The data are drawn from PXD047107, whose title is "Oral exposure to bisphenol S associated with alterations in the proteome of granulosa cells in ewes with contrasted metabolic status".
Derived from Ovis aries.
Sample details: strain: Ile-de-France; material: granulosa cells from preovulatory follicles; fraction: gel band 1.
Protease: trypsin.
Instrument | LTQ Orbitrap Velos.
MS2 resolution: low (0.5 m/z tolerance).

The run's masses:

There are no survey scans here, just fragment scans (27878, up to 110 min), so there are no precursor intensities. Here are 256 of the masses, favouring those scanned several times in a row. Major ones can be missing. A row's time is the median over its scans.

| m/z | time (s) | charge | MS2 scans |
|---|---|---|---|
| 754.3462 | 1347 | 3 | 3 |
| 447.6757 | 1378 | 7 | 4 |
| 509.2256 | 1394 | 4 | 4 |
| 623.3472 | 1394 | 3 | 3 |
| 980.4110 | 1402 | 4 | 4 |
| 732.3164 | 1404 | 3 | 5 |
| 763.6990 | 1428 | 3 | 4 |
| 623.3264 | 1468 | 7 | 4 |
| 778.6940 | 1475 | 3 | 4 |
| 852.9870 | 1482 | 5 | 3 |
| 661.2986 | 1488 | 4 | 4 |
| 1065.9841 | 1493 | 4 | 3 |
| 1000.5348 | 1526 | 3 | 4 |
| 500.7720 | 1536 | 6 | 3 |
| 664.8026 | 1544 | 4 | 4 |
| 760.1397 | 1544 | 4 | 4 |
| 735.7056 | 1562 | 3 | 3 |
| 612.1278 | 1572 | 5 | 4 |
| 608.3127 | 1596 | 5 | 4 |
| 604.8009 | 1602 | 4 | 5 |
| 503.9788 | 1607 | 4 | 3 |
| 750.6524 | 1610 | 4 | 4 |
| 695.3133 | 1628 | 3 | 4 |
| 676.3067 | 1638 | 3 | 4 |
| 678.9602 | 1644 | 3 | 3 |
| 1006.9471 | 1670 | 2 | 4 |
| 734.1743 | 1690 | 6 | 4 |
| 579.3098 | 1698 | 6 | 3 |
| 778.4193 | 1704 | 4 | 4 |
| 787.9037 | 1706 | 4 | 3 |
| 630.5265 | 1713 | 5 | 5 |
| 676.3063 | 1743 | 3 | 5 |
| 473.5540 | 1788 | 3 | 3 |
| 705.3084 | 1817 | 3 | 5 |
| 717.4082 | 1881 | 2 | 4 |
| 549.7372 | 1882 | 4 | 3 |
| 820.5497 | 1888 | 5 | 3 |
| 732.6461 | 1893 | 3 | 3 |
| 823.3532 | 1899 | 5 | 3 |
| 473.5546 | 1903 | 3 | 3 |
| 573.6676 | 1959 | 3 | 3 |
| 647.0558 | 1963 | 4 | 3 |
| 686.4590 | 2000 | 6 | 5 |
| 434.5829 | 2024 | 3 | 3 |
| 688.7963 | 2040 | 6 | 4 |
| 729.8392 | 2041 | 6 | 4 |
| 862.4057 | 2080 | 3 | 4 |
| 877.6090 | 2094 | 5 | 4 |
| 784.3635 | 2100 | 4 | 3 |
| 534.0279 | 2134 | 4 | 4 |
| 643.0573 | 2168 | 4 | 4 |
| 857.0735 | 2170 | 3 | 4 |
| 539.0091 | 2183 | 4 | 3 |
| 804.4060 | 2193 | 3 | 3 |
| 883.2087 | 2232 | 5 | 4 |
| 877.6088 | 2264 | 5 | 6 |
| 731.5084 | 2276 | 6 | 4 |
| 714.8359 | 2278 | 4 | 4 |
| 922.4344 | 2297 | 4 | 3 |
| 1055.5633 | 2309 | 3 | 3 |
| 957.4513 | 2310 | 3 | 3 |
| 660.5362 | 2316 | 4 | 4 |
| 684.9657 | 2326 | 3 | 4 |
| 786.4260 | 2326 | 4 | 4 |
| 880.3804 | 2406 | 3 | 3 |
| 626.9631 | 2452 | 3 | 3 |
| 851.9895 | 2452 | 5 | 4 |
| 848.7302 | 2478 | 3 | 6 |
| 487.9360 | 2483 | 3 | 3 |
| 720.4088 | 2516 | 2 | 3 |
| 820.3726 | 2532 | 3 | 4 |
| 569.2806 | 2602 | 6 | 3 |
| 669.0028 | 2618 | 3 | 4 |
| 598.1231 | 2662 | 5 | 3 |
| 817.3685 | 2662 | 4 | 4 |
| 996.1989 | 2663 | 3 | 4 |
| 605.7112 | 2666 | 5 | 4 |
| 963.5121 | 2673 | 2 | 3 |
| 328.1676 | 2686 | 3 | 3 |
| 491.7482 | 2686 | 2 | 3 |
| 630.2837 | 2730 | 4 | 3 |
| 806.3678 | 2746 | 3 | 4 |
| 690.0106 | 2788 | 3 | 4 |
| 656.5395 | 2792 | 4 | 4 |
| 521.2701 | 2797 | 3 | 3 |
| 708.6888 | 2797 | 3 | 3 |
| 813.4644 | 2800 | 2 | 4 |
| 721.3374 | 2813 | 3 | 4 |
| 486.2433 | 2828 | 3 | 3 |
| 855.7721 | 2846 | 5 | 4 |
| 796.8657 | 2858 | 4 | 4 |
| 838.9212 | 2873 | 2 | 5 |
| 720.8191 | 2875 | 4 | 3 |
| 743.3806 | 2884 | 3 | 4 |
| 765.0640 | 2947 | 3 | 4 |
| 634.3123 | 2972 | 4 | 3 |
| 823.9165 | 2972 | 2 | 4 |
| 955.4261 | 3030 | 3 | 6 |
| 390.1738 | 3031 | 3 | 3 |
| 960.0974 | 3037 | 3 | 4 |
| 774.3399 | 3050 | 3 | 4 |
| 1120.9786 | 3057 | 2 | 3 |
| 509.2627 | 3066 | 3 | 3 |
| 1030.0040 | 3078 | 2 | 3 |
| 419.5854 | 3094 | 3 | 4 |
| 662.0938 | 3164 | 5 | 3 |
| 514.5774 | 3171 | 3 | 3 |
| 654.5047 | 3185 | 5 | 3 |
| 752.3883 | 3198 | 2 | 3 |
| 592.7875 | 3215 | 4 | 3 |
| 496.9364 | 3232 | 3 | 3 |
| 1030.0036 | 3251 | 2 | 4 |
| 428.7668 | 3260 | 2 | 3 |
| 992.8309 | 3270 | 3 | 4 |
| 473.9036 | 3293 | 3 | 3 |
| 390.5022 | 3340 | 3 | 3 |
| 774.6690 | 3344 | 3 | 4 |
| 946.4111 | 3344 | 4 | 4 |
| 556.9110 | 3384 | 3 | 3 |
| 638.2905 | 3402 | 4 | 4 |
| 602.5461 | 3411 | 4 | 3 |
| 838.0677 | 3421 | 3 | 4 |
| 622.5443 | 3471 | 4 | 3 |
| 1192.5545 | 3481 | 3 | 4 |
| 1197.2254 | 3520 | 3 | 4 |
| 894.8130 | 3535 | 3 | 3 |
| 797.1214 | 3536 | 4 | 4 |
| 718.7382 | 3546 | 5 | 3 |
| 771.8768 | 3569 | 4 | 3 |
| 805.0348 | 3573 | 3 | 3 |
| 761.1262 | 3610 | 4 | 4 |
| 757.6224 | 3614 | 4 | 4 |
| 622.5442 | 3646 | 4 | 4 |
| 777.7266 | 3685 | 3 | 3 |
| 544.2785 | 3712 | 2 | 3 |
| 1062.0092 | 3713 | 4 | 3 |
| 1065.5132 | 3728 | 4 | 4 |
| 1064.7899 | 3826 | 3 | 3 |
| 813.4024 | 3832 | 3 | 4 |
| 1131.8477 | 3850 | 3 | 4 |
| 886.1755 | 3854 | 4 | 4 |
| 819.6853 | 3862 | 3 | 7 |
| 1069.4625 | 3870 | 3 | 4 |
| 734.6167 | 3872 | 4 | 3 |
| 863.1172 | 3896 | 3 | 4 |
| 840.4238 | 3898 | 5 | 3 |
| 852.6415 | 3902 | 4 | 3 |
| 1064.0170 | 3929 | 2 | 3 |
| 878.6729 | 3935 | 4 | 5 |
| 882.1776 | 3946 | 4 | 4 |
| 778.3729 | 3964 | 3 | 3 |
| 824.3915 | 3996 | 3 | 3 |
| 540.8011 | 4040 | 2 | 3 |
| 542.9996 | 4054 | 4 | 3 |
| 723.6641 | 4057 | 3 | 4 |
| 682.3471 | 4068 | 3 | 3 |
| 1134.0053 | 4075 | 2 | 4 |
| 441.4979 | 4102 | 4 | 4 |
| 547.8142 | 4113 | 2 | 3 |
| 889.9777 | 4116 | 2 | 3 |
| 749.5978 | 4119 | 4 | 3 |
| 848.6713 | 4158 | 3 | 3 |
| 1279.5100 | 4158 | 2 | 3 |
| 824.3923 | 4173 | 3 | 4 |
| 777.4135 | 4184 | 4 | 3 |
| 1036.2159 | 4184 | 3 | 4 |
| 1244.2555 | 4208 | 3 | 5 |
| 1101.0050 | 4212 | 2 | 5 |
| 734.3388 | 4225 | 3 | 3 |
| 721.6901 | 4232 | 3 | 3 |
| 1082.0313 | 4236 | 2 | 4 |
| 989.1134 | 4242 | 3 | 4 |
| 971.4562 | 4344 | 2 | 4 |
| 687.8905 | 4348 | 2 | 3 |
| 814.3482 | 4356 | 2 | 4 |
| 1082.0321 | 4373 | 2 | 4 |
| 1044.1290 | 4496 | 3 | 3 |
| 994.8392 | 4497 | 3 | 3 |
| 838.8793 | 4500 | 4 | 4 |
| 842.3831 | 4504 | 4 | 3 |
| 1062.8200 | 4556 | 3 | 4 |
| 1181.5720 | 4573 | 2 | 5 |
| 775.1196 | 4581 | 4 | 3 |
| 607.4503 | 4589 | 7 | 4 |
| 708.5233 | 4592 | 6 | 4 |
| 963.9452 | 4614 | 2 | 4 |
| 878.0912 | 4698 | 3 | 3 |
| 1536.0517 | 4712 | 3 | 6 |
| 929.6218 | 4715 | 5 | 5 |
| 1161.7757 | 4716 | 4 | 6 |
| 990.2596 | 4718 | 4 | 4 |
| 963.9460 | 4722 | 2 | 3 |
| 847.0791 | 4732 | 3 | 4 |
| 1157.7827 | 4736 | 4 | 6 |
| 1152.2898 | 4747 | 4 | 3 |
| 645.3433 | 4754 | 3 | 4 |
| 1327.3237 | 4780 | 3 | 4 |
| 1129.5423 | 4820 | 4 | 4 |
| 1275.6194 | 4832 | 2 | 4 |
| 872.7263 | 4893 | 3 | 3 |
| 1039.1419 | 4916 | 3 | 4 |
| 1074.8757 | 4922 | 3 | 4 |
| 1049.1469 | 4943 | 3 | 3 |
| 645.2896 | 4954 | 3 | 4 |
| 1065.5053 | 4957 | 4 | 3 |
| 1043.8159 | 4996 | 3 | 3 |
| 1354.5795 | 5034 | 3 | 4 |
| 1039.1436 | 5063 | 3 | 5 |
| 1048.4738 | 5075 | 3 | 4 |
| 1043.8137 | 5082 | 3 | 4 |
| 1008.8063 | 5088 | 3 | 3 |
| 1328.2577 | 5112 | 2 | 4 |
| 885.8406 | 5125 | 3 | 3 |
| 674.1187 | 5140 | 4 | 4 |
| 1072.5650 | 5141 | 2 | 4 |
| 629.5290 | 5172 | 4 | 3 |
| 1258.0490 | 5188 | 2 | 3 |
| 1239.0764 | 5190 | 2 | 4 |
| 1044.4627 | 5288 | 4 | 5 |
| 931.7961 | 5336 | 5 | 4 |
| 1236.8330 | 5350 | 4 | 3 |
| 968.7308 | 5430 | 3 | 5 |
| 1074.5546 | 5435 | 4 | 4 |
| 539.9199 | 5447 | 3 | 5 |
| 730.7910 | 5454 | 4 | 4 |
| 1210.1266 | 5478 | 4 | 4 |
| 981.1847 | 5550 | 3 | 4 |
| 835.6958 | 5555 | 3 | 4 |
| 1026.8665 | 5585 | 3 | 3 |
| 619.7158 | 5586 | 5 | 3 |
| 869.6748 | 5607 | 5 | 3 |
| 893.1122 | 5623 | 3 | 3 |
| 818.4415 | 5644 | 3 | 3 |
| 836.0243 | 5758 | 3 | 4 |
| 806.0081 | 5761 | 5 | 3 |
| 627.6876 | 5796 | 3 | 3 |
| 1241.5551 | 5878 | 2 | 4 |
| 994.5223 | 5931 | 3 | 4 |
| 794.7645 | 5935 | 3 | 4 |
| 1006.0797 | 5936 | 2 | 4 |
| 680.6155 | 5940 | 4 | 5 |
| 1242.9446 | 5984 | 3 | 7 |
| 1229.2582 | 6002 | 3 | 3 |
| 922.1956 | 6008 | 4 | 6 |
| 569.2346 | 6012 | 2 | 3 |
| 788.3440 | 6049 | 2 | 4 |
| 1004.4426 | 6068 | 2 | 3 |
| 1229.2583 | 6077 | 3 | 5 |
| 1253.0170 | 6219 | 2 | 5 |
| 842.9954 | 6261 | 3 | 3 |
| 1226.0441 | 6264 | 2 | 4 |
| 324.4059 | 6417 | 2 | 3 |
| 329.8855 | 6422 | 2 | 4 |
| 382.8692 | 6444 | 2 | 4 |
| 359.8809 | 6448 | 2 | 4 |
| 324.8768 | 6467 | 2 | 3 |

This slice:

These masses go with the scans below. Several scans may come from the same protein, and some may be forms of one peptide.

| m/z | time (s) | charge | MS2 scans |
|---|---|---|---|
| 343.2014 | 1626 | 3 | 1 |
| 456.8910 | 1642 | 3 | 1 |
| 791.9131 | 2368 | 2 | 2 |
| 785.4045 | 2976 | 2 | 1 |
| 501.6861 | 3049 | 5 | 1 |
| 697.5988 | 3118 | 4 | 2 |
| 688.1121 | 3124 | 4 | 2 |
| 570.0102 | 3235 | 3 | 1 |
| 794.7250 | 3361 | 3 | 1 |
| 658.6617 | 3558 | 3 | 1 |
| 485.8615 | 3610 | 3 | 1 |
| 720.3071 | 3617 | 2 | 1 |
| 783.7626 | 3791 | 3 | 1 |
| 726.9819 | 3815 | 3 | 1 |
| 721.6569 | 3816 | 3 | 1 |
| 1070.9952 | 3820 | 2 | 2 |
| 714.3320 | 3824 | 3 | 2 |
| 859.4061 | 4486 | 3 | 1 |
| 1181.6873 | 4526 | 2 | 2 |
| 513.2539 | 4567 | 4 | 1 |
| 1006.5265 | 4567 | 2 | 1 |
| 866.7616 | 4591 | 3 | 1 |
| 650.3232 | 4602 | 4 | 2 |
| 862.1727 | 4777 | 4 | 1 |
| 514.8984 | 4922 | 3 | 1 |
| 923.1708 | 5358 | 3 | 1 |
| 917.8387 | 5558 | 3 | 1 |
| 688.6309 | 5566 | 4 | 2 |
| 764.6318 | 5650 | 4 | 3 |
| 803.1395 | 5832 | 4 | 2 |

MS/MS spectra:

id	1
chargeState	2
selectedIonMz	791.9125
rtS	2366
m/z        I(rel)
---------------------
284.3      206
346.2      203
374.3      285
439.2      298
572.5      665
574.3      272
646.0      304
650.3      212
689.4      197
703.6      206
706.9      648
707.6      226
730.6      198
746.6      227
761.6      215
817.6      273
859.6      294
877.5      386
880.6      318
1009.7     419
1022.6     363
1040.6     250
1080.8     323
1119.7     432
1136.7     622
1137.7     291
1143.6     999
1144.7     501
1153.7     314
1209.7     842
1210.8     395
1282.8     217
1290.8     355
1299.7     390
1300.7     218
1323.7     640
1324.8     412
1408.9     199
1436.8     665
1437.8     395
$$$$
What each peak is:
- 374.3: y3 +NLK
- 574.3: y5 +AE
- 703.6: y6 +E
- 859.6: y7 +R
- 1022.6: y8 +Y
- 1136.7: y9 +N
- 1299.7: y10 +Y
- 650.3: y10^2
- 706.9: y11^2 +L
- 284.3: b3 +AVL
- 880.6: b7
- 1009.7: b8 +E
- 1080.8: b9 +A
- 1209.7: b10 +E
- 1323.7: b11 +N
- 1436.8: b12 +L
- 1119.7: y9-NH3
- 1137.7: y9 13C
- 1210.8: b10 13C
- 1300.7: y10 13C
- 1324.8: b11 13C
- 1437.8: b12 13C
Peptide: AVLYNYREAENLK (confident)
Protein: Complement C3 (JEQ12_016412, A0A836AC75)

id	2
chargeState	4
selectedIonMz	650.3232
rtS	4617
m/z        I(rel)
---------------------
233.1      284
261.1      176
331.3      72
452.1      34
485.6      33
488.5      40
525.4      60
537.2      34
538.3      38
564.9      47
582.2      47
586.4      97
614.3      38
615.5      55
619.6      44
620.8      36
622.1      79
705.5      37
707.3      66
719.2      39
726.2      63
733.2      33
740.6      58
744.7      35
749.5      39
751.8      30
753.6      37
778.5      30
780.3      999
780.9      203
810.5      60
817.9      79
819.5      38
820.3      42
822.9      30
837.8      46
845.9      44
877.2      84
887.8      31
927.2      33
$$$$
What each peak is:
- 331.3: y2 +RR
- 740.6: y13^2
- 819.5: y15^2 +GT
- 877.2: y16^2 +D
- 780.3: y21^3
- 261.1: b2 +FL
- 233.1: a2
Peptide: FLYGEHVDGTAFVIFGVQDGDRR (confident)
Protein: Complement C3 (JEQ12_016412, A0A836AC75)

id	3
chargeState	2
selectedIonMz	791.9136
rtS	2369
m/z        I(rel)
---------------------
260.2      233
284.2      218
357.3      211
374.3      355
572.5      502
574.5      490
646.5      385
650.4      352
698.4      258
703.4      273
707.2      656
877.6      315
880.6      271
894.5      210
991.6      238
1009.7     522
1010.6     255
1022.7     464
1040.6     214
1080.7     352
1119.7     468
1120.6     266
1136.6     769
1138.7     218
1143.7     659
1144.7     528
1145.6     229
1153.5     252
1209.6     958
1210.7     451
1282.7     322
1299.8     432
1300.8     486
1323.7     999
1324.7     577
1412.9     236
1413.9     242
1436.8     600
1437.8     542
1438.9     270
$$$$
Same precursor as scan 1 and at about the same time. The peaks in common include that scan's y3, y5, y6, y8, y9, y10, y10^2 and y11^2.
What each peak is:
- 260.2: y2 +LK
- 374.3: y3 +N
- 574.5: y5 +AE
- 703.4: y6 +E
- 1022.7: y8 +YR
- 1136.6: y9 +N
- 1299.8: y10 +Y
- 650.4: y10^2
- 1412.9: y11 +L
- 707.2: y11^2
- 284.2: b3 +AVL
- 880.6: b7
- 1009.7: b8 +E
- 1080.7: b9 +A
- 1209.6: b10 +E
- 1323.7: b11 +N
- 1436.8: b12 +L
- 357.3: y3-NH3
- 991.6: b8-H2O
- 1010.6: b8 13C
- 1210.7: b10 13C
- 1324.7: b11 13C
- 1413.9: y11 13C
- 1437.8: b12 13C
Peptide: AVLYNYREAENLK (confident)
Protein: Complement C3 (JEQ12_016412, A0A836AC75)

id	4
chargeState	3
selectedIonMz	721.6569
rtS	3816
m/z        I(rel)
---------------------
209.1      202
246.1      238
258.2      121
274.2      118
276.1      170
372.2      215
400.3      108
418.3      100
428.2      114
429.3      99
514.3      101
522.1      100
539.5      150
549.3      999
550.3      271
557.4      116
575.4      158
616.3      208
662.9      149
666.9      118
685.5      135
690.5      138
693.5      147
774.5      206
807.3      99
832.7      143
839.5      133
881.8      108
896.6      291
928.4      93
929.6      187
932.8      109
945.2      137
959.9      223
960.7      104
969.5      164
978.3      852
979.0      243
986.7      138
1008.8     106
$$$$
What each peak is: no ion series assigned
Peptide: unassigned

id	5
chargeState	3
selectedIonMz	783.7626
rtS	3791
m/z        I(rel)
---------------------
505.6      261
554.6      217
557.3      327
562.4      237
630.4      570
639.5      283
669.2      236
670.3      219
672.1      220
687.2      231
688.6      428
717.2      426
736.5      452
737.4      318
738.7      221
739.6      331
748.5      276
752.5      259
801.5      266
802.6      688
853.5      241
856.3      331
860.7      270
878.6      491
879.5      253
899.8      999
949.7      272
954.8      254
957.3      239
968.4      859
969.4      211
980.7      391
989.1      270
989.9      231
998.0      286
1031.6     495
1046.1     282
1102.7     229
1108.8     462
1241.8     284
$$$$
What each peak is:
- 630.4: y6
- 802.6: y8 +GN(deam)
- 1031.6: y10 +ND
- 1241.8: y12 +PI
- 856.3: y16^2
- 899.8: y17^2 +S
- 968.4: y18^2 +H
- 639.5: b6
- 752.5: b7 +L
- 853.5: b8 +T
- 505.6: b9^2 +R
- 1108.8: b10 +V
- 860.7: b16^2
- 989.1: b19^2 +GEA
- 717.2: b13^2 or y20^3
Peptide: ISLTHSLTRVPINDGN(deam)GEAILK (fairly confident) / ISLTHSLTRVPIN(deam)DGNGEAILK (doubtful)
Protein: Complement C3 (JEQ12_016412, A0A836AC75)

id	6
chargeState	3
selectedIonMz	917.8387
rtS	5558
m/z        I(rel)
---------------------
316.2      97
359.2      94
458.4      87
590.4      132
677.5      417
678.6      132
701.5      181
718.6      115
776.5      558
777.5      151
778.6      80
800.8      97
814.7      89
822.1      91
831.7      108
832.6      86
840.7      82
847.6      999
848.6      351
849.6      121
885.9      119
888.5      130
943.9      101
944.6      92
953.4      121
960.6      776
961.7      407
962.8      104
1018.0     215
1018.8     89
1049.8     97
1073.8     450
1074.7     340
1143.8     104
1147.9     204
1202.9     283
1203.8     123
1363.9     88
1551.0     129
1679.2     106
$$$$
What each peak is:
- 590.4: y5
- 677.5: y6 +S
- 776.5: y7 +V
- 847.6: y8 +A
- 960.6: y9 +L
- 1073.8: y10 +I
- 1202.9: y11 +E
- 1018.0: y18^2
- 1147.9: y20^2 +FL
- 359.2: b3 +LMN
- 458.4: b4 +V
- 718.6: b6 +FL
- 1363.9: b12
- 701.5: b6-NH3
- 1143.8: b10-H2O
- 953.4: b16^2 or y17^2
- 678.6: y6 13C
- 777.5: y7 13C
- 848.6: y8 13C
- 1074.7: y10 13C
- 1203.8: y11 13C
Peptide: LMNVFLKDSITTWEILAVSLSDKK (confident)
Protein: Complement C3 (JEQ12_016412, A0A836AC75)

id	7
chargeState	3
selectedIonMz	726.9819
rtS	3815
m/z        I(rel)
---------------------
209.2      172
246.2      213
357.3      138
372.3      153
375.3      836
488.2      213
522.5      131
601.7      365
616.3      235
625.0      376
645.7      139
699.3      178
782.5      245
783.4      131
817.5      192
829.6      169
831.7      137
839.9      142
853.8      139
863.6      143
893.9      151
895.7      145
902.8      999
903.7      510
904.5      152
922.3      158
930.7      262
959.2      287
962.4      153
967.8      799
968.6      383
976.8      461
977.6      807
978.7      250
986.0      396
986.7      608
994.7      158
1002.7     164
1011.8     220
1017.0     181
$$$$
What each peak is:
- 246.2: y2 +VK
- 375.3: y3 +E
- 522.5: y4 +F
- 839.9: y14^2
- 986.0: y16^2 +YE
- 209.2: b2 +AH
- 372.3: b3 +Y
- 616.3: b5 +ED
- 829.6: b14^2
- 902.8: b15^2 +F
- 967.8: b16^2 +E
- 1017.0: b17^2 +V
- 357.3: y3-H2O
- 893.9: b15-H2O^2
- 782.5: y13^2 or b7-H2O
Peptide: AHYEDSPQQVFSTEFEVK with a calcium ion in place of two protons (+37.947 Da) (unlocalised) (tentative)
Protein: Complement C3 (JEQ12_016412, A0A836AC75), if the peptide is right

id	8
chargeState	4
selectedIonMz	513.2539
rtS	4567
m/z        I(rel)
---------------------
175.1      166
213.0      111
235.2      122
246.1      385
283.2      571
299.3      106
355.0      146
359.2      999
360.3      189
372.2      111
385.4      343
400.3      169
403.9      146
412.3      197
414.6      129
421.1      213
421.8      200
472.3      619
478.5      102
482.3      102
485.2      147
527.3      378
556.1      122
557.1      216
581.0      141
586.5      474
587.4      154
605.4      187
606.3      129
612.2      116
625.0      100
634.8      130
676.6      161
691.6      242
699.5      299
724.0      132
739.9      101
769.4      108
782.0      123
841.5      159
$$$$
What each peak is:
- 175.1: y1 +R
- 246.1: y2 +A
- 359.2: y3 +I
- 472.3: y4 +I
- 586.5: y5 +N
- 699.5: y6 +I
- 414.6: y7^2 +K
- 557.1: y10^2 +DGL
- 605.4: y11^2 +P
- 739.9: y13^2 +D(ca)D
- 581.0: y15^3 +YV
- 527.3: b8^2
- 612.2: b10^2 +GL
- 676.6: b11^2 +K
- 724.0: b12-H2O^2
- 283.2: a2
- 360.3: y3 13C
- 587.4: y5 13C
Peptide: FYYVDDPDGLKINIIAR + a calcium ion in place of two protons (+37.947 Da) (site open) (fairly confident)
Protein: Complement C3 (JEQ12_016412, A0A836AC75)

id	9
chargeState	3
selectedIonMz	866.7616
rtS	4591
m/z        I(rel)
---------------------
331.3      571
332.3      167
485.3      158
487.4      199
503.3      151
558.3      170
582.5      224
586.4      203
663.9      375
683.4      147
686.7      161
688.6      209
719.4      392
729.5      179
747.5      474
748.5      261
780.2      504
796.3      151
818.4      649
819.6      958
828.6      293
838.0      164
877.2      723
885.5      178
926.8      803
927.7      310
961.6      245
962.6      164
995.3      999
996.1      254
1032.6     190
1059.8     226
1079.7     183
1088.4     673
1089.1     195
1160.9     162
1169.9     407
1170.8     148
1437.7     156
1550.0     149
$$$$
The same neutral mass as scan 2, in a different charge state and at about the same time. Recurring here: scan 2's y2, y15^2, y16^2 and y21^3.
What each peak is:
- 331.3: y2 +RR
- 503.3: y4 +GD
- 819.6: y15^2
- 877.2: y16^2 +D
- 926.8: y17^2 +V
- 995.3: y18^2 +H
- 663.9: y18^3
- 1059.8: y19^2 +E
- 1088.4: y20^2 +G
- 1169.9: y21^2 +Y
- 780.2: y21^3
- 747.5: b6
- 961.6: b8 +VD
- 1550.0: b14
- 485.3: y4-H2O
- 885.5: y8-NH3
- 1032.6: y9-NH3
- 1160.9: y21-H2O^2
- 729.5: b6-H2O or y6-NH3
- 828.6: b7-H2O or y7-NH3
- 748.5: b6 13C
- 962.6: b8 13C
Peptide: FLYGEHVDGTAFVIFGVQDGDRR (confident)
Protein: Complement C3 (JEQ12_016412, A0A836AC75)

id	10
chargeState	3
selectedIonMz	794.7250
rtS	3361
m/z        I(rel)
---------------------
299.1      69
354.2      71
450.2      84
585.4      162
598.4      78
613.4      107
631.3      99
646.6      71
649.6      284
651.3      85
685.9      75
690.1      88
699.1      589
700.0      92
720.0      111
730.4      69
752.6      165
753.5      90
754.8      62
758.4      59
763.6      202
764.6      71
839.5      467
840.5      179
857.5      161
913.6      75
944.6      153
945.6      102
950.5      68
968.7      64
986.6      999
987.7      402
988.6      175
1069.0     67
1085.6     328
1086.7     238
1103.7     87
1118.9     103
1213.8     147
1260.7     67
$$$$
What each peak is:
- 651.3: y5
- 752.6: y6 +T
- 839.5: y7 +S
- 986.6: y8 +F
- 1085.6: y9 +V
- 1213.8: y10 +Q
- 720.0: y12^2 +PQ
- 613.4: b5
- 857.5: b7 +ED
- 944.6: b8 +S
- 649.6: b11^2 +PQQ
- 699.1: b12^2 +V
- 1069.0: b18^2
- 1118.9: b19^2 +V
- 598.4: y10-H2O^2
- 690.1: b12-H2O^2
- 585.4: b10^2 or a5
- 763.6: y13^2 or b13-H2O^2
- 753.5: y6 13C
- 840.5: y7 13C
- 945.6: b8 13C
- 987.7: y8 13C
- 1086.7: y9 13C
Peptide: IKAHYEDSPQQVFSTEFEVK (confident)
Protein: Complement C3 (JEQ12_016412, A0A836AC75)

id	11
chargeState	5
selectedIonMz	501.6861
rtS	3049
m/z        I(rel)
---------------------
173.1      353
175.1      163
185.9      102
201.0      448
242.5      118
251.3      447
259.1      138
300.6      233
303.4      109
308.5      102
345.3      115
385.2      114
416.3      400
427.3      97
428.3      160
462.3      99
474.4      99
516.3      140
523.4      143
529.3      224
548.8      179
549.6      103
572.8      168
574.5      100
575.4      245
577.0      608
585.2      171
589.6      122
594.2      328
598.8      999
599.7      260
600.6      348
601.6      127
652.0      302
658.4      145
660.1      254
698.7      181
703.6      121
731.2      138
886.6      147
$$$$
What each peak is:
- 175.1: y1 +R
- 303.4: y2 +K
- 416.3: y3 +L
- 529.3: y4 +I
- 600.6: y5 +A
- 594.2: y11^2
- 698.7: y13^2 +PI
- 652.0: y18^3
- 731.2: y20^3 +TH
- 201.0: b2 +IS
- 427.3: b8^2
- 660.1: b12^2
- 173.1: a2
- 601.6: y5 13C
Peptide: ISLTHSLTRVPINDGNGEAILKR (fairly confident)
Protein: Complement C3 (JEQ12_016412, A0A836AC75)

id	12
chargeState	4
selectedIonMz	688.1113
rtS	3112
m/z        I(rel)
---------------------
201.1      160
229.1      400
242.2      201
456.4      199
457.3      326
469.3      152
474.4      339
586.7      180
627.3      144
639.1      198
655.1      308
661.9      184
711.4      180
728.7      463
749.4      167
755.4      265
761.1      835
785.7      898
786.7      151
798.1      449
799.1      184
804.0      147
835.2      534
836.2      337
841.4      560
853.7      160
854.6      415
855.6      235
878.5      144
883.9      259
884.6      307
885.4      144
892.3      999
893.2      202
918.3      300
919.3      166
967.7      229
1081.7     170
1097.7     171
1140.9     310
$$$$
What each peak is:
- 474.4: y4
- 586.7: y10^2
- 655.1: y11^2 +H
- 785.7: y13^2 +NF
- 835.2: y14^2 +V
- 892.3: y15^2 +N
- 1140.9: y20^2
- 761.1: y20^3
- 841.4: y22^3 +LK
- 229.1: b2 +VE
- 854.6: b8
- 967.7: b9 +L
- 1081.7: b10 +N
- 456.4: y4-H2O
- 639.1: b12-H2O^2
- 201.1: a2 or y2-NH3
- 728.7: y12^2 or y19^3
- 855.6: b8 13C
Peptide: VELKPGETLNVNFHLRTDPDQQAK (fairly confident)
Protein: Complement C3 (JEQ12_016412, A0A836AC75)

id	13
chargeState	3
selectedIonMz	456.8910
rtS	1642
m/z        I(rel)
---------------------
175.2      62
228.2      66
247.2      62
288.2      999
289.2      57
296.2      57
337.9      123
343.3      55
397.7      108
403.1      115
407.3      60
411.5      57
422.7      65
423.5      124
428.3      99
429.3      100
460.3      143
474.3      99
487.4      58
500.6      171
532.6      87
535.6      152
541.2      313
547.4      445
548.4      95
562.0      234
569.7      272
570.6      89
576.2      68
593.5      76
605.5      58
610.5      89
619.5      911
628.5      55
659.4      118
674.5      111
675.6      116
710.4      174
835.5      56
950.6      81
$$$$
What each peak is:
- 175.2: y1 +R
- 288.2: y2 +L
- 460.3: y4 +GD
- 547.4: y5 +S
- 710.4: y6 +Y
- 562.0: y10^2
- 619.5: y11^2 +D
- 247.2: b2 +MD
- 474.3: b4 +KV
- 659.4: b6 +GQ
- 541.2: b10^2
- 610.5: y11-H2O^2
- 548.4: y5 13C
Peptide: MDKVGQYSGDLR (confident)
Protein: Complement C3 (JEQ12_016412, A0A836AC75)

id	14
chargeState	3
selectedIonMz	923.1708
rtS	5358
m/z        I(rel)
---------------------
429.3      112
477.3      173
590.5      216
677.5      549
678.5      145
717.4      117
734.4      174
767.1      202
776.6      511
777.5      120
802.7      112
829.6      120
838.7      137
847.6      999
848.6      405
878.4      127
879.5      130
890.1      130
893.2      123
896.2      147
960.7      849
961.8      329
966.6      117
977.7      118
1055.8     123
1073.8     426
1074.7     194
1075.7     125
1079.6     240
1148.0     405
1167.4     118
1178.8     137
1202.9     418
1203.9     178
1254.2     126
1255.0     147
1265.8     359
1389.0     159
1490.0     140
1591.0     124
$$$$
Relative to scan 6, the neutral mass is about 16.00 Da heavier. Recurring here: scan 6's y5, y6, y7, y8, y9, y10, y11 and y20^2. Moved by the same mass: scan 6's b6 to 734.4.
What each peak is:
- 477.3: y4
- 590.5: y5 +L
- 677.5: y6 +S
- 776.6: y7 +V
- 847.6: y8 +A
- 960.7: y9 +L
- 1073.8: y10 +I
- 1202.9: y11 +E
- 1490.0: y13 +TW
- 1591.0: y14 +T
- 896.2: y16^2 +SI
- 1148.0: y20^2
- 1254.2: y22^2 +NV
- 734.4: b6
- 977.7: b8 +KD
- 829.6: y8-H2O
- 1055.8: y10-H2O
- 717.4: b6-NH3
- 678.5: y6 13C
- 777.5: y7 13C
- 848.6: y8 13C
- 961.8: y9 13C
- 1074.7: y10 13C
- 1203.9: y11 13C
Peptide: LM(ox)NVFLKDSITTWEILAVSLSDKK (confident)
Protein: Complement C3 (JEQ12_016412, A0A836AC75)

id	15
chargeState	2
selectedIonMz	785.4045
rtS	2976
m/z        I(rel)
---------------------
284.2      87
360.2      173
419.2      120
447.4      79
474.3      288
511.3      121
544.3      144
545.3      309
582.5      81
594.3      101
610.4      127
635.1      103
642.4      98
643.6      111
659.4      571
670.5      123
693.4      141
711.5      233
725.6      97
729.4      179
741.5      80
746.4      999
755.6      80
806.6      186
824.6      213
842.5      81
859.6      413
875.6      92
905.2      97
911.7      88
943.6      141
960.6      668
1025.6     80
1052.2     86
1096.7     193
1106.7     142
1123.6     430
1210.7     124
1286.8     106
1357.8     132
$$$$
What each peak is:
- 360.2: y3 +GQR
- 474.3: y4 +N
- 545.3: y5 +A
- 659.4: y6 +N
- 746.4: y7 +S
- 859.6: y8 +L
- 960.6: y9 +T
- 1123.6: y10 +Y
- 1286.8: y11 +Y
- 1357.8: y12 +A
- 284.2: b3 +LVA
- 447.4: b4 +Y
- 610.4: b5 +Y
- 711.5: b6 +T
- 824.6: b7 +L
- 911.7: b8 +S
- 1025.6: b9 +N
- 1096.7: b10 +A
- 1210.7: b11 +N
- 642.4: y6-NH3
- 842.5: y8-NH3
- 943.6: y9-NH3
- 1106.7: y10-NH3
- 635.1: y11-H2O^2
- 670.5: y12-H2O^2
- 693.4: b6-H2O
- 806.6: b7-H2O
- 419.2: a4
- 582.5: a5
Peptide: LVAYYTLSNANGQR (confident)
Protein: Complement C3 (JEQ12_016412, A0A836AC75)

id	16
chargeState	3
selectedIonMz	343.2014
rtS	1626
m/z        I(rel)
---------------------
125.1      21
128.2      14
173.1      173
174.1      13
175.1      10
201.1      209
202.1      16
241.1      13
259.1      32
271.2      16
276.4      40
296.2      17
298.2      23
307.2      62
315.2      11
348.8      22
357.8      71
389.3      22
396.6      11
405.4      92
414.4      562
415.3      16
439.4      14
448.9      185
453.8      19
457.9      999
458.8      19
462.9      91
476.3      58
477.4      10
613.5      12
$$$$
What each peak is:
- 389.3: y3 +LTR
- 476.3: y4 +S
- 307.2: y5^2 +H
- 357.8: y6^2 +T
- 414.4: y7^2 +L
- 457.9: y8^2 +S
- 201.1: b2 +IS
- 259.1: y2-NH3
- 298.2: y5-H2O^2
- 348.8: y6-H2O^2
- 405.4: y7-H2O^2
- 448.9: y8-H2O^2
- 173.1: a2
- 477.4: y4 13C
Peptide: ISLTHSLTR (confident)
Protein: Complement C3 (JEQ12_016412, A0A836AC75)

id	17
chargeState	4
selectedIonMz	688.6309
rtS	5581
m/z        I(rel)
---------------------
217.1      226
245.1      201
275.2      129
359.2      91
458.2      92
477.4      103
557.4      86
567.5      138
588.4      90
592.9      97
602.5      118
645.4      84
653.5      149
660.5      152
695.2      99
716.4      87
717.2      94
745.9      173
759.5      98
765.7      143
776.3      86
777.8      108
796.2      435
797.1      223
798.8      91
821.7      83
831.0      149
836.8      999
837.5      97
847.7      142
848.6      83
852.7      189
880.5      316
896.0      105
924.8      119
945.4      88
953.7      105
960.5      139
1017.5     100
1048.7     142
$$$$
The same neutral mass as scan 6, in a different charge state and at about the same time. Shared peaks include scan 6's b3, b4, y7, y8 and y9.
What each peak is:
- 275.2: y2 +KK
- 477.4: y4 +SD
- 776.3: y7 +VSL
- 847.7: y8 +A
- 960.5: y9 +L
- 695.2: y12^2 +WEI
- 745.9: y13^2 +T
- 796.2: y14^2 +T
- 852.7: y15^2 +I
- 896.0: y16^2 +S
- 1017.5: y18^2 +KD
- 765.7: y20^3 +FL
- 798.8: y21^3 +V
- 836.8: y22^3 +N
- 880.5: y23^3 +M
- 245.1: b2 +LM
- 359.2: b3 +N
- 458.2: b4 +V
- 1048.7: b9
- 588.4: b5-NH3
- 217.1: a2
- 759.5: y7-NH3 or y20-H2O^3
- 848.6: y8 13C
Peptide: LMNVFLKDSITTWEILAVSLSDKK (confident)
Protein: Complement C3 (JEQ12_016412, A0A836AC75)

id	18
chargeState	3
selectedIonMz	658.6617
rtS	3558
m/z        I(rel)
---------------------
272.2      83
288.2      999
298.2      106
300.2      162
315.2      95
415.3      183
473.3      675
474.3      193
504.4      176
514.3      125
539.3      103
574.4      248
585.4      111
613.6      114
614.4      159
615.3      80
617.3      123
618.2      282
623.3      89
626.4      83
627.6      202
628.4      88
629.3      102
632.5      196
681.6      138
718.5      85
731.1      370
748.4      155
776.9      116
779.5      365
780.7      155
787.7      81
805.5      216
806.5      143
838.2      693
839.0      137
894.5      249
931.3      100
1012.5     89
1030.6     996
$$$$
What each peak is:
- 473.3: y5
- 574.4: y6 +T
- 748.4: y7 +C(pam)
- 805.5: y8 +G
- 681.6: y13^2
- 731.1: y14^2 +V
- 838.2: y16^2 +DV
- 931.3: y17^2 +W
- 300.2: b2 +IW
- 415.3: b3 +D
- 514.3: b4 +V
- 272.2: a2
- 585.4: b10^2 or a5
- 474.3: y5 13C
- 806.5: y8 13C
Peptide: IWDVVEKADIGC(pam)TPGSGR (fairly confident)
Protein: Complement C3 (JEQ12_016412, A0A836AC75)

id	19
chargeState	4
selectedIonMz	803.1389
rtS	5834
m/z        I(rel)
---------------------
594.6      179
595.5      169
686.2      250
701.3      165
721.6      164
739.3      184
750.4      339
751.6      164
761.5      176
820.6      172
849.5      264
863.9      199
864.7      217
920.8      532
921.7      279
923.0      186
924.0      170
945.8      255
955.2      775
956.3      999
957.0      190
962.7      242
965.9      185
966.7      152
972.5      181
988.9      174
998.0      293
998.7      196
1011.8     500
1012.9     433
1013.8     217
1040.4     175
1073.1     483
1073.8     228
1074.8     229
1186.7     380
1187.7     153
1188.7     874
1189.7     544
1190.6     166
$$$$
What each peak is: no ion series assigned
Peptide: none found

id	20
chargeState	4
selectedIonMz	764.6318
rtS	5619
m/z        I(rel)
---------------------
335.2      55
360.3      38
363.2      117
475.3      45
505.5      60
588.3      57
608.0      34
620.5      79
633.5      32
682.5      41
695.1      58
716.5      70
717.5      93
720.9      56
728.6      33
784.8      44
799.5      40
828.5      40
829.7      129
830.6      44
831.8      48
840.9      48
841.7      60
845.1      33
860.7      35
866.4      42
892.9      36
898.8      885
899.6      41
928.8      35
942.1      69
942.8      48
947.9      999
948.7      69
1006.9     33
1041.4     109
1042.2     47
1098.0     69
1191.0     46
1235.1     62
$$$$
What each peak is:
- 505.5: y5
- 620.5: y6 +N(deam)
- 784.8: y14^2
- 1041.4: y18^2
- 1098.0: y19^2 +L
- 898.8: y23^3
- 363.2: b3 +SQF
- 947.9: y24^3 or y17^2
Peptide: SQFPESWLWTIIDDFKQADKN(deam)GISTK (leaning)
Protein: Complement C3 (JEQ12_016412, A0A836AC75), if the peptide is right

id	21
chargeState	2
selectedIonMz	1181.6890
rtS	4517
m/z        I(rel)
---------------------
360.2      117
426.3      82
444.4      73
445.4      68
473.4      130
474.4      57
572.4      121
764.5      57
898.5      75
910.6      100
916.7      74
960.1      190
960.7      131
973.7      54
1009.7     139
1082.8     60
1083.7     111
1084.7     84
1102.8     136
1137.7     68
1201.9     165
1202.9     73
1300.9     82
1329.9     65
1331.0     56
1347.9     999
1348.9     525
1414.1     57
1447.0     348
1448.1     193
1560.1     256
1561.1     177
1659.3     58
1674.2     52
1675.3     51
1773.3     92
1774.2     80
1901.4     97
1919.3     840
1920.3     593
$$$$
What each peak is:
- 474.4: y4
- 910.6: y8
- 1009.7: y9 +V
- 1137.7: y10 +K
- 1347.9: y12 +PL
- 1447.0: y13 +V
- 1560.1: y14 +I
- 1659.3: y15 +V
- 1919.3: y17 +PY
- 960.1: y17^2
- 444.4: b5
- 916.7: b9
- 1329.9: y12-H2O
- 426.3: b5-H2O
- 898.5: b9-H2O
- 1331.0: y12-H2O 13C
- 1348.9: y12 13C
- 1448.1: y13 13C
- 1561.1: y14 13C
- 1920.3: y17 13C
Peptide: SSVAVPYVIVPLKVGLHEVEVK (fairly confident)
Protein: Complement C3 (JEQ12_016412, A0A836AC75)

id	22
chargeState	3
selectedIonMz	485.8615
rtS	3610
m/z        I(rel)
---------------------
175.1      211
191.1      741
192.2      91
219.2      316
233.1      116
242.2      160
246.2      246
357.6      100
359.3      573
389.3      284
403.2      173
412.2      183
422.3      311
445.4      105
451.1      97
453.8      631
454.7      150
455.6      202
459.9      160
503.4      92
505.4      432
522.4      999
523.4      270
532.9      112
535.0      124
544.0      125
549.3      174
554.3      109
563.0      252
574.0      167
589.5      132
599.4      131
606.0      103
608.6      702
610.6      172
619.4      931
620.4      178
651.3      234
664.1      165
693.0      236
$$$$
What each peak is:
- 175.1: y1 +R
- 246.2: y2 +A
- 359.3: y3 +I
- 522.4: y4 +Y
- 651.3: y5 +E
- 563.0: y8^2 +D(ca)C(cam)C(cam)
- 619.4: y9^2 +L
- 693.0: y10^2 +F
- 219.2: b2 +AF
- 403.2: b6^2
- 549.3: b8^2 +EY
- 191.1: a2
- 523.4: y4 13C
Peptide: AFLDC(cam)C(cam)EYIAR plus a calcium ion in place of two protons (+37.947 Da), site not determined (fairly confident)
Protein: Complement C3 (JEQ12_016412, A0A836AC75)

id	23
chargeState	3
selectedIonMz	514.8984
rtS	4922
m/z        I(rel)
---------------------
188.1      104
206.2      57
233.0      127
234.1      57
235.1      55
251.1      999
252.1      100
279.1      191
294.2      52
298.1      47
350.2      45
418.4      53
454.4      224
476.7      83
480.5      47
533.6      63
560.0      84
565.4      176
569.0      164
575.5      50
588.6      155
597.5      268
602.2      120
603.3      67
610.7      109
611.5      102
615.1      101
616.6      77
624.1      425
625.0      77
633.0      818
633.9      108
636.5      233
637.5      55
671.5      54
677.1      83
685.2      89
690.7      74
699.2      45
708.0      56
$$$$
What each peak is:
- 294.2: y2 +FK
- 565.4: y5 +GLT
- 636.5: y6 +A
- 569.0: y10^2
- 597.5: y11^2 +G
- 633.0: y12^2 +A
- 279.1: b2 +DY
- 350.2: b3 +A
- 454.4: b8^2
- 560.0: y10-H2O^2
- 624.1: y12-H2O^2
- 251.1: a2
- 637.5: y6 13C
Peptide: DYAGVFTDAGLTFK + a calcium ion in place of two protons (+37.947 Da) (site open) (tentative)
Protein: Complement C3 (JEQ12_016412, A0A836AC75), if the peptide is right

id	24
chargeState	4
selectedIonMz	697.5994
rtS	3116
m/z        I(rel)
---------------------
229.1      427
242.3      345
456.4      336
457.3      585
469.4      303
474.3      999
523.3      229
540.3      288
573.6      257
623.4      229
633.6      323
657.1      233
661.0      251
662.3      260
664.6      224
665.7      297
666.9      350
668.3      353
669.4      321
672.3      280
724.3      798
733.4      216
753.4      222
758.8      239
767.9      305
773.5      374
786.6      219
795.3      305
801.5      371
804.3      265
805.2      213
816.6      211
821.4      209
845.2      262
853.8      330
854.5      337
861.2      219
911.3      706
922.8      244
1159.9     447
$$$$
What each peak is: no ion series assigned
Peptide: no reliable match

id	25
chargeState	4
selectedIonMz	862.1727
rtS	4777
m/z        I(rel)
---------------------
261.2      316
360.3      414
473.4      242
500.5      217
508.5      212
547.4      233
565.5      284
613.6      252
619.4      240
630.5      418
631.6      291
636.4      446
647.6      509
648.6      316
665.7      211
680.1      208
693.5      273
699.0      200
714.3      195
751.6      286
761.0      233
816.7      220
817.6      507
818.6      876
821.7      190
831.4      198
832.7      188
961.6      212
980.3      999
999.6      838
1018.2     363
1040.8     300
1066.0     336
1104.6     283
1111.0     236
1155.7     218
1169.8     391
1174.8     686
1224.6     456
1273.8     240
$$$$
What each peak is:
- 508.5: y4
- 565.5: y5 +G
- 636.4: y6 +A
- 751.6: y7 +D
- 999.6: y9 +FT
- 500.5: y9^2
- 1155.7: y11 +GV
- 831.4: y15^2
- 980.3: y19^2
- 613.6: b5
- 1169.8: b10
- 821.7: b15^2
- 1174.8: b22^2
- 1224.6: b23^2 +V
- 816.7: b23^3
- 961.6: b27^3
- 1018.2: b29^3 +GL
- 547.4: y5-H2O
- 619.4: y6-NH3
- 1111.0: y21^2 or b20^2
Peptide: IWDVVEKADIGC(cam)TPGSGRDYAGVFTDAGLTFK (confident)
Protein: Complement C3 (JEQ12_016412, A0A836AC75)

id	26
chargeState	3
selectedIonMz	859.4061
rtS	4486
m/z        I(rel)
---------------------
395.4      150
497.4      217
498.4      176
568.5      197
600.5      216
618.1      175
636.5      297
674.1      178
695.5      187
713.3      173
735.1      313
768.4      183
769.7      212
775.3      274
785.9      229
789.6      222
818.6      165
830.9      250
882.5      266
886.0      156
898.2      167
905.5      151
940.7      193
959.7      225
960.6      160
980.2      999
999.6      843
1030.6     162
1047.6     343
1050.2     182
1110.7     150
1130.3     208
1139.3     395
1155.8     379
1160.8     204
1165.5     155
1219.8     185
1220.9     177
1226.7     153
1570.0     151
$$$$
Against scan 25, the neutral mass is about 869.47 Da lighter. Recurring here: scan 25's y6, y9, y11, y15^2 and y19^2. Moved by the same mass, divided by the ion's charge: scan 25's b23^2 to 789.6 (b16^2 here).
What each peak is:
- 395.4: y3 +TFK
- 636.5: y6 +AGL
- 999.6: y9 +FTD
- 1155.8: y11 +GV
- 1226.7: y12 +A
- 695.5: y13^2 +Y
- 830.9: y15^2 +RD
- 980.2: y19^2
- 1030.6: y20^2 +T
- 1110.7: y21^2 +C(cam)
- 1139.3: y22^2 +G
- 789.6: b16^2
- 1130.3: y22-H2O^2
- 600.5: b6-H2O
Peptide: ADIGC(cam)TPGSGRDYAGVFTDAGLTFK (fairly confident)
Protein: Complement C3 (JEQ12_016412, A0A836AC75)

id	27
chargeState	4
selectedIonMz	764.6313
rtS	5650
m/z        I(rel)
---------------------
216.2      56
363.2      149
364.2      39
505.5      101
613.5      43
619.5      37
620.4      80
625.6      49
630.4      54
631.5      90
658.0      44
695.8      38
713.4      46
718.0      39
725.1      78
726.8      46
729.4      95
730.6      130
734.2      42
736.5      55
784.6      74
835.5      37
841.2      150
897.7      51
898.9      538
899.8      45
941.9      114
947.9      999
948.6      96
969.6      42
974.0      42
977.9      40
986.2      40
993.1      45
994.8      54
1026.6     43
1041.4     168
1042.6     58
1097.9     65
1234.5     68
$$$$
What each peak is:
- 505.5: y5
- 620.4: y6 +N(deam)
- 784.6: y14^2
- 841.2: y15^2 +I
- 897.7: y16^2 +I
- 1041.4: y18^2 +WT
- 1097.9: y19^2 +L
- 898.9: y23^3
- 216.2: b2 +SQ
- 363.2: b3 +F
- 730.6: y7-H2O
- 718.0: y13-H2O^2
- 941.9: y24-H2O^3 or y24-NH3^3
- 947.9: y17^2 or y24^3
- 364.2: b3 13C
Peptide: SQFPESWLWTIIDDFKQADKN(deam)GISTK (fairly confident)
Protein: Complement C3 (JEQ12_016412, A0A836AC75)

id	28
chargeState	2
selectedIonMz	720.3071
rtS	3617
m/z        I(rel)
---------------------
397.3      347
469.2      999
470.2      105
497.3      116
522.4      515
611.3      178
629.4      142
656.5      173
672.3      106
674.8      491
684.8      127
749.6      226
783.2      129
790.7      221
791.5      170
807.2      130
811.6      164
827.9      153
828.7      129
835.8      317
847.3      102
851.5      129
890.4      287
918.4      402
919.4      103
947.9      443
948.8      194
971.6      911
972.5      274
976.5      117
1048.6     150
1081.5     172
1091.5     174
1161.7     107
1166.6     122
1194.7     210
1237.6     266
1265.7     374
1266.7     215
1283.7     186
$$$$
What each peak is:
- 522.4: y4
- 811.6: y6 +C(cam)E
- 971.6: y7 +C(cam)
- 469.2: b4
- 629.4: b5 +C(cam)
- 918.4: b7 +C(cam)E
- 1081.5: b8 +Y
- 1194.7: b9 +I
- 1265.7: b10 +A
- 397.3: y6-H2O^2
- 1091.5: y8-NH3
- 1166.6: a9
- 1237.6: a10
- 611.3: b5-H2O or y9^2
- 470.2: b4 13C
- 919.4: b7 13C
- 972.5: y7 13C
- 1266.7: b10 13C
Peptide: AFLDC(cam)C(cam)EYIAR with a sodium ion in place of a proton (+21.982 Da); the site is not settled (fairly confident)
Protein: Complement C3 (JEQ12_016412, A0A836AC75)

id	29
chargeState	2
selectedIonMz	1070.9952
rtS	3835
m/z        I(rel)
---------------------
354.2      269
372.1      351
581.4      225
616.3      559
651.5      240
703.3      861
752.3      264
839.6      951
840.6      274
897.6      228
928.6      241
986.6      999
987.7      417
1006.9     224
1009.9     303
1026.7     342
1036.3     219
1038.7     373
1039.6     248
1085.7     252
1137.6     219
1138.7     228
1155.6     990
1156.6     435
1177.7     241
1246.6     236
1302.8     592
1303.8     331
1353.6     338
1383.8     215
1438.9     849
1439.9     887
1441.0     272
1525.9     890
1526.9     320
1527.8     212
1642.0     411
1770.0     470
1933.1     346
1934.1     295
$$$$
Relative to scan 10, this peptide measures about 241.18 Da lighter. The peaks in common include scan 10's y5, y6, y7, y8 and y9. Shifted by that mass: that scan's b5 to 372.1 (b3 here), b7 to 616.3 (b5 here), b8 to 703.3 (b6 here).
What each peak is:
- 651.5: y5
- 752.3: y6 +T
- 839.6: y7 +S
- 986.6: y8 +F
- 1085.7: y9 +V
- 1438.9: y12 +PQQ
- 1525.9: y13 +S
- 1770.0: y15 +ED
- 1933.1: y16 +Y
- 372.1: b3 +AHY
- 616.3: b5 +ED
- 703.3: b6 +S
- 928.6: b8 +PQ
- 1155.6: b10 +QV
- 1302.8: b11 +F
- 354.2: b3-H2O
- 1137.6: b10-H2O
- 1138.7: b10-NH3
- 840.6: y7 13C
- 987.7: y8 13C
- 1156.6: b10 13C
- 1303.8: b11 13C
- 1439.9: y12 13C
- 1526.9: y13 13C
- 1934.1: y16 13C
Peptide: AHYEDSPQQVFSTEFEVK (confident)
Protein: Complement C3 (JEQ12_016412, A0A836AC75)

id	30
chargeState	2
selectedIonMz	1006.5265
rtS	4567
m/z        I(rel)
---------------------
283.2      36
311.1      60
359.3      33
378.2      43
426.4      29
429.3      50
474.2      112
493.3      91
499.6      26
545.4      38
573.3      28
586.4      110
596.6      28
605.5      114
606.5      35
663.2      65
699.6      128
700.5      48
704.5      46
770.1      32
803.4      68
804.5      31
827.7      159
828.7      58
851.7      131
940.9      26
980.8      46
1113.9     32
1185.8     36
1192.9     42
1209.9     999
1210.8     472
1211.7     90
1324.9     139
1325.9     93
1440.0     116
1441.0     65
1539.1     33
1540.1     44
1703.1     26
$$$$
Compared with scan 8, this peptide measures about 37.95 Da lighter. The peaks in common include that scan's y3, y5, y6 and y11^2.
What each peak is:
- 359.3: y3 +IAR
- 586.4: y5 +NI
- 699.6: y6 +I
- 827.7: y7 +K
- 940.9: y8 +L
- 499.6: y9^2 +G
- 1209.9: y11 +PD
- 605.5: y11^2
- 1324.9: y12 +D
- 663.2: y12^2
- 1440.0: y13 +D
- 770.1: y14^2 +V
- 851.7: y15^2 +Y
- 311.1: b2 +FY
- 474.2: b3 +Y
- 573.3: b4 +V
- 803.4: b6 +DD
- 1185.8: b10
- 980.8: y9-NH3
- 1192.9: y11-NH3
- 596.6: y11-H2O^2
- 283.2: a2
- 545.4: a4
- 700.5: y6 13C
- 804.5: b6 13C
- 828.7: y7 13C
- 1210.8: y11 13C
- 1325.9: y12 13C
- 1441.0: y13 13C
Peptide: FYYVDDPDGLKINIIAR (confident)
Protein: Complement C3 (JEQ12_016412, A0A836AC75)

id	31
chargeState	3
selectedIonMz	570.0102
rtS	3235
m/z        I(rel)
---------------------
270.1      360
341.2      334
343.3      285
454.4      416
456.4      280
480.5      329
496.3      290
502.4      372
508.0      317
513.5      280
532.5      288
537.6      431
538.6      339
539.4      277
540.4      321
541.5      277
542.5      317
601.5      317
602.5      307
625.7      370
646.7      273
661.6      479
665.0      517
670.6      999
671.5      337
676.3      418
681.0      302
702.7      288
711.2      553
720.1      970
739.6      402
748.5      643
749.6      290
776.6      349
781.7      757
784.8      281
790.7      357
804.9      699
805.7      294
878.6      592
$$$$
What each peak is:
- 502.4: y4
- 601.5: y5 +V
- 748.5: y6 +F
- 670.6: y12^2
- 720.1: y13^2 +V
- 776.6: y14^2 +L
- 270.1: b3 +VGL
- 676.3: b7
- 781.7: b15^2
- 749.6: y6 13C
Peptide: VGLVAVDKGVFVLNKK with a sodium ion in place of a proton (+21.982 Da); the site is not settled (fairly confident)
Protein: Complement C3 (JEQ12_016412, A0A836AC75)

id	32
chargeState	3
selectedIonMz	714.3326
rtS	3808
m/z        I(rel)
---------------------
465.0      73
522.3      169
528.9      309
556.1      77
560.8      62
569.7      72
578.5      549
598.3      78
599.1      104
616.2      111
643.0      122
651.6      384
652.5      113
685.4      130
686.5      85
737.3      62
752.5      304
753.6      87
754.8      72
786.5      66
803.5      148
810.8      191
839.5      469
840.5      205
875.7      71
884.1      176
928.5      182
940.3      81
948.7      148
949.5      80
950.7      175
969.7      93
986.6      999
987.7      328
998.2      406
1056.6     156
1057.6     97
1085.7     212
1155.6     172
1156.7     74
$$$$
Same neutral mass as scan 29, at another charge and at about the same time. The peaks in common include that scan's b8, b10, y6, y7, y8 and y9.
What each peak is:
- 522.3: y4
- 752.5: y6 +TE
- 839.5: y7 +S
- 986.6: y8 +F
- 1085.7: y9 +V
- 928.5: b8
- 465.0: b8^2
- 1056.6: b9 +Q
- 528.9: b9^2
- 1155.6: b10 +V
- 578.5: b10^2
- 810.8: b14^2
- 884.1: b15^2 +F
- 948.7: b16^2 +E
- 998.2: b17^2 +V
- 643.0: b11-H2O^2
- 651.6: y5 or b11^2
- 753.6: y6 13C
- 840.5: y7 13C
- 987.7: y8 13C
- 1057.6: b9 13C
- 1156.7: b10 13C
Peptide: AHYEDSPQQVFSTEFEVK (confident)
Protein: Complement C3 (JEQ12_016412, A0A836AC75)

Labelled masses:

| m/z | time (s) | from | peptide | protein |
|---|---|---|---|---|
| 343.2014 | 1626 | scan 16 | ISLTHSLTR | Complement C3 (A0A836AC75) |
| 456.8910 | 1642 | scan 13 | MDKVGQYSGDLR | Complement C3 (A0A836AC75) |
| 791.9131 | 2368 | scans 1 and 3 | AVLYNYREAENLK | Complement C3 (A0A836AC75) |
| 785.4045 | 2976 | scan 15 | LVAYYTLSNANGQR | Complement C3 (A0A836AC75) |
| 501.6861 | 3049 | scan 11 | ISLTHSLTRVPINDGNGEAILKR | Complement C3 (A0A836AC75) |
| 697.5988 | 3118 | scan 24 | unassigned | - |
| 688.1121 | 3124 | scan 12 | VELKPGETLNVNFHLRTDPDQQAK | Complement C3 (A0A836AC75) |
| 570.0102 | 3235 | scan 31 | VGLVAVDKGVFVLNKK, carrying a sodium ion in place of a proton (+21.982 Da) at an undetermined site | Complement C3 (A0A836AC75) |
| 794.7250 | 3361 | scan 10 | IKAHYEDSPQQVFSTEFEVK | Complement C3 (A0A836AC75) |
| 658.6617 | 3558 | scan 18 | IWDVVEKADIGC(pam)TPGSGR | Complement C3 (A0A836AC75) |
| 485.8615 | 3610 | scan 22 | AFLDC(cam)C(cam)EYIAR plus a calcium ion in place of two protons (+37.947 Da), site not determined | Complement C3 (A0A836AC75) |
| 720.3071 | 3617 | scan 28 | AFLDC(cam)C(cam)EYIAR, carrying a sodium ion in place of a proton (+21.982 Da) at an undetermined site | Complement C3 (A0A836AC75) |
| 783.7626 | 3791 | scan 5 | ISLTHSLTRVPINDGN(deam)GEAILK (site uncertain) | Complement C3 (A0A836AC75) |
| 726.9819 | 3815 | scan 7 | AHYEDSPQQVFSTEFEVK with a calcium ion in place of two protons (+37.947 Da); the site is not settled (only a guess) | Complement C3 (A0A836AC75), if the peptide is right |
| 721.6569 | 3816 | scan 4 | unassigned | - |
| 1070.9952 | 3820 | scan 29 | AHYEDSPQQVFSTEFEVK | Complement C3 (A0A836AC75) |
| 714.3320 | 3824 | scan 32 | AHYEDSPQQVFSTEFEVK | Complement C3 (A0A836AC75) |
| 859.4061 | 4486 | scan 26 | ADIGC(cam)TPGSGRDYAGVFTDAGLTFK | Complement C3 (A0A836AC75) |
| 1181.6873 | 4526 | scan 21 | SSVAVPYVIVPLKVGLHEVEVK | Complement C3 (A0A836AC75) |
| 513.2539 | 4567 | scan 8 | FYYVDDPDGLKINIIAR, carrying a calcium ion in place of two protons (+37.947 Da) at an undetermined site | Complement C3 (A0A836AC75) |
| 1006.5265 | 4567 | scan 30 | FYYVDDPDGLKINIIAR | Complement C3 (A0A836AC75) |
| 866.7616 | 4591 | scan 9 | FLYGEHVDGTAFVIFGVQDGDRR | Complement C3 (A0A836AC75) |
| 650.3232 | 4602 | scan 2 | FLYGEHVDGTAFVIFGVQDGDRR | Complement C3 (A0A836AC75) |
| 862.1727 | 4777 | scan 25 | IWDVVEKADIGC(cam)TPGSGRDYAGVFTDAGLTFK | Complement C3 (A0A836AC75) |
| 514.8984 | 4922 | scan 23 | DYAGVFTDAGLTFK + a calcium ion in place of two protons (+37.947 Da) (site open) (only a guess) | Complement C3 (A0A836AC75), if the peptide is right |
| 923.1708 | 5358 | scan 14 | LM(ox)NVFLKDSITTWEILAVSLSDKK | Complement C3 (A0A836AC75) |
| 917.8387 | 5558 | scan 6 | LMNVFLKDSITTWEILAVSLSDKK | Complement C3 (A0A836AC75) |
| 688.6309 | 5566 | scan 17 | LMNVFLKDSITTWEILAVSLSDKK | Complement C3 (A0A836AC75) |
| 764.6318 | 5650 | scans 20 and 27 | SQFPESWLWTIIDDFKQADKN(deam)GISTK | Complement C3 (A0A836AC75) |
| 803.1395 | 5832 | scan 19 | unassigned | - |

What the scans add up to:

- Scans 1, 2, 3, 5, 6, 8, 9, 10, 11, 12, 13, 14, 15, 16, 17, 18, 21, 22, 25, 26, 27, 28, 29, 30, 31 and 32: 19 peptides of Complement C3 (JEQ12_016412, A0A836AC75). These scans cover residues 180-199, 216-278, 436-459, 504-517, 566-581, 589-620, 653-664, 696-706, 738-787, 823-835 and 866-887 of its 1769 residues. Scans 7, 20 and 23 may belong here too.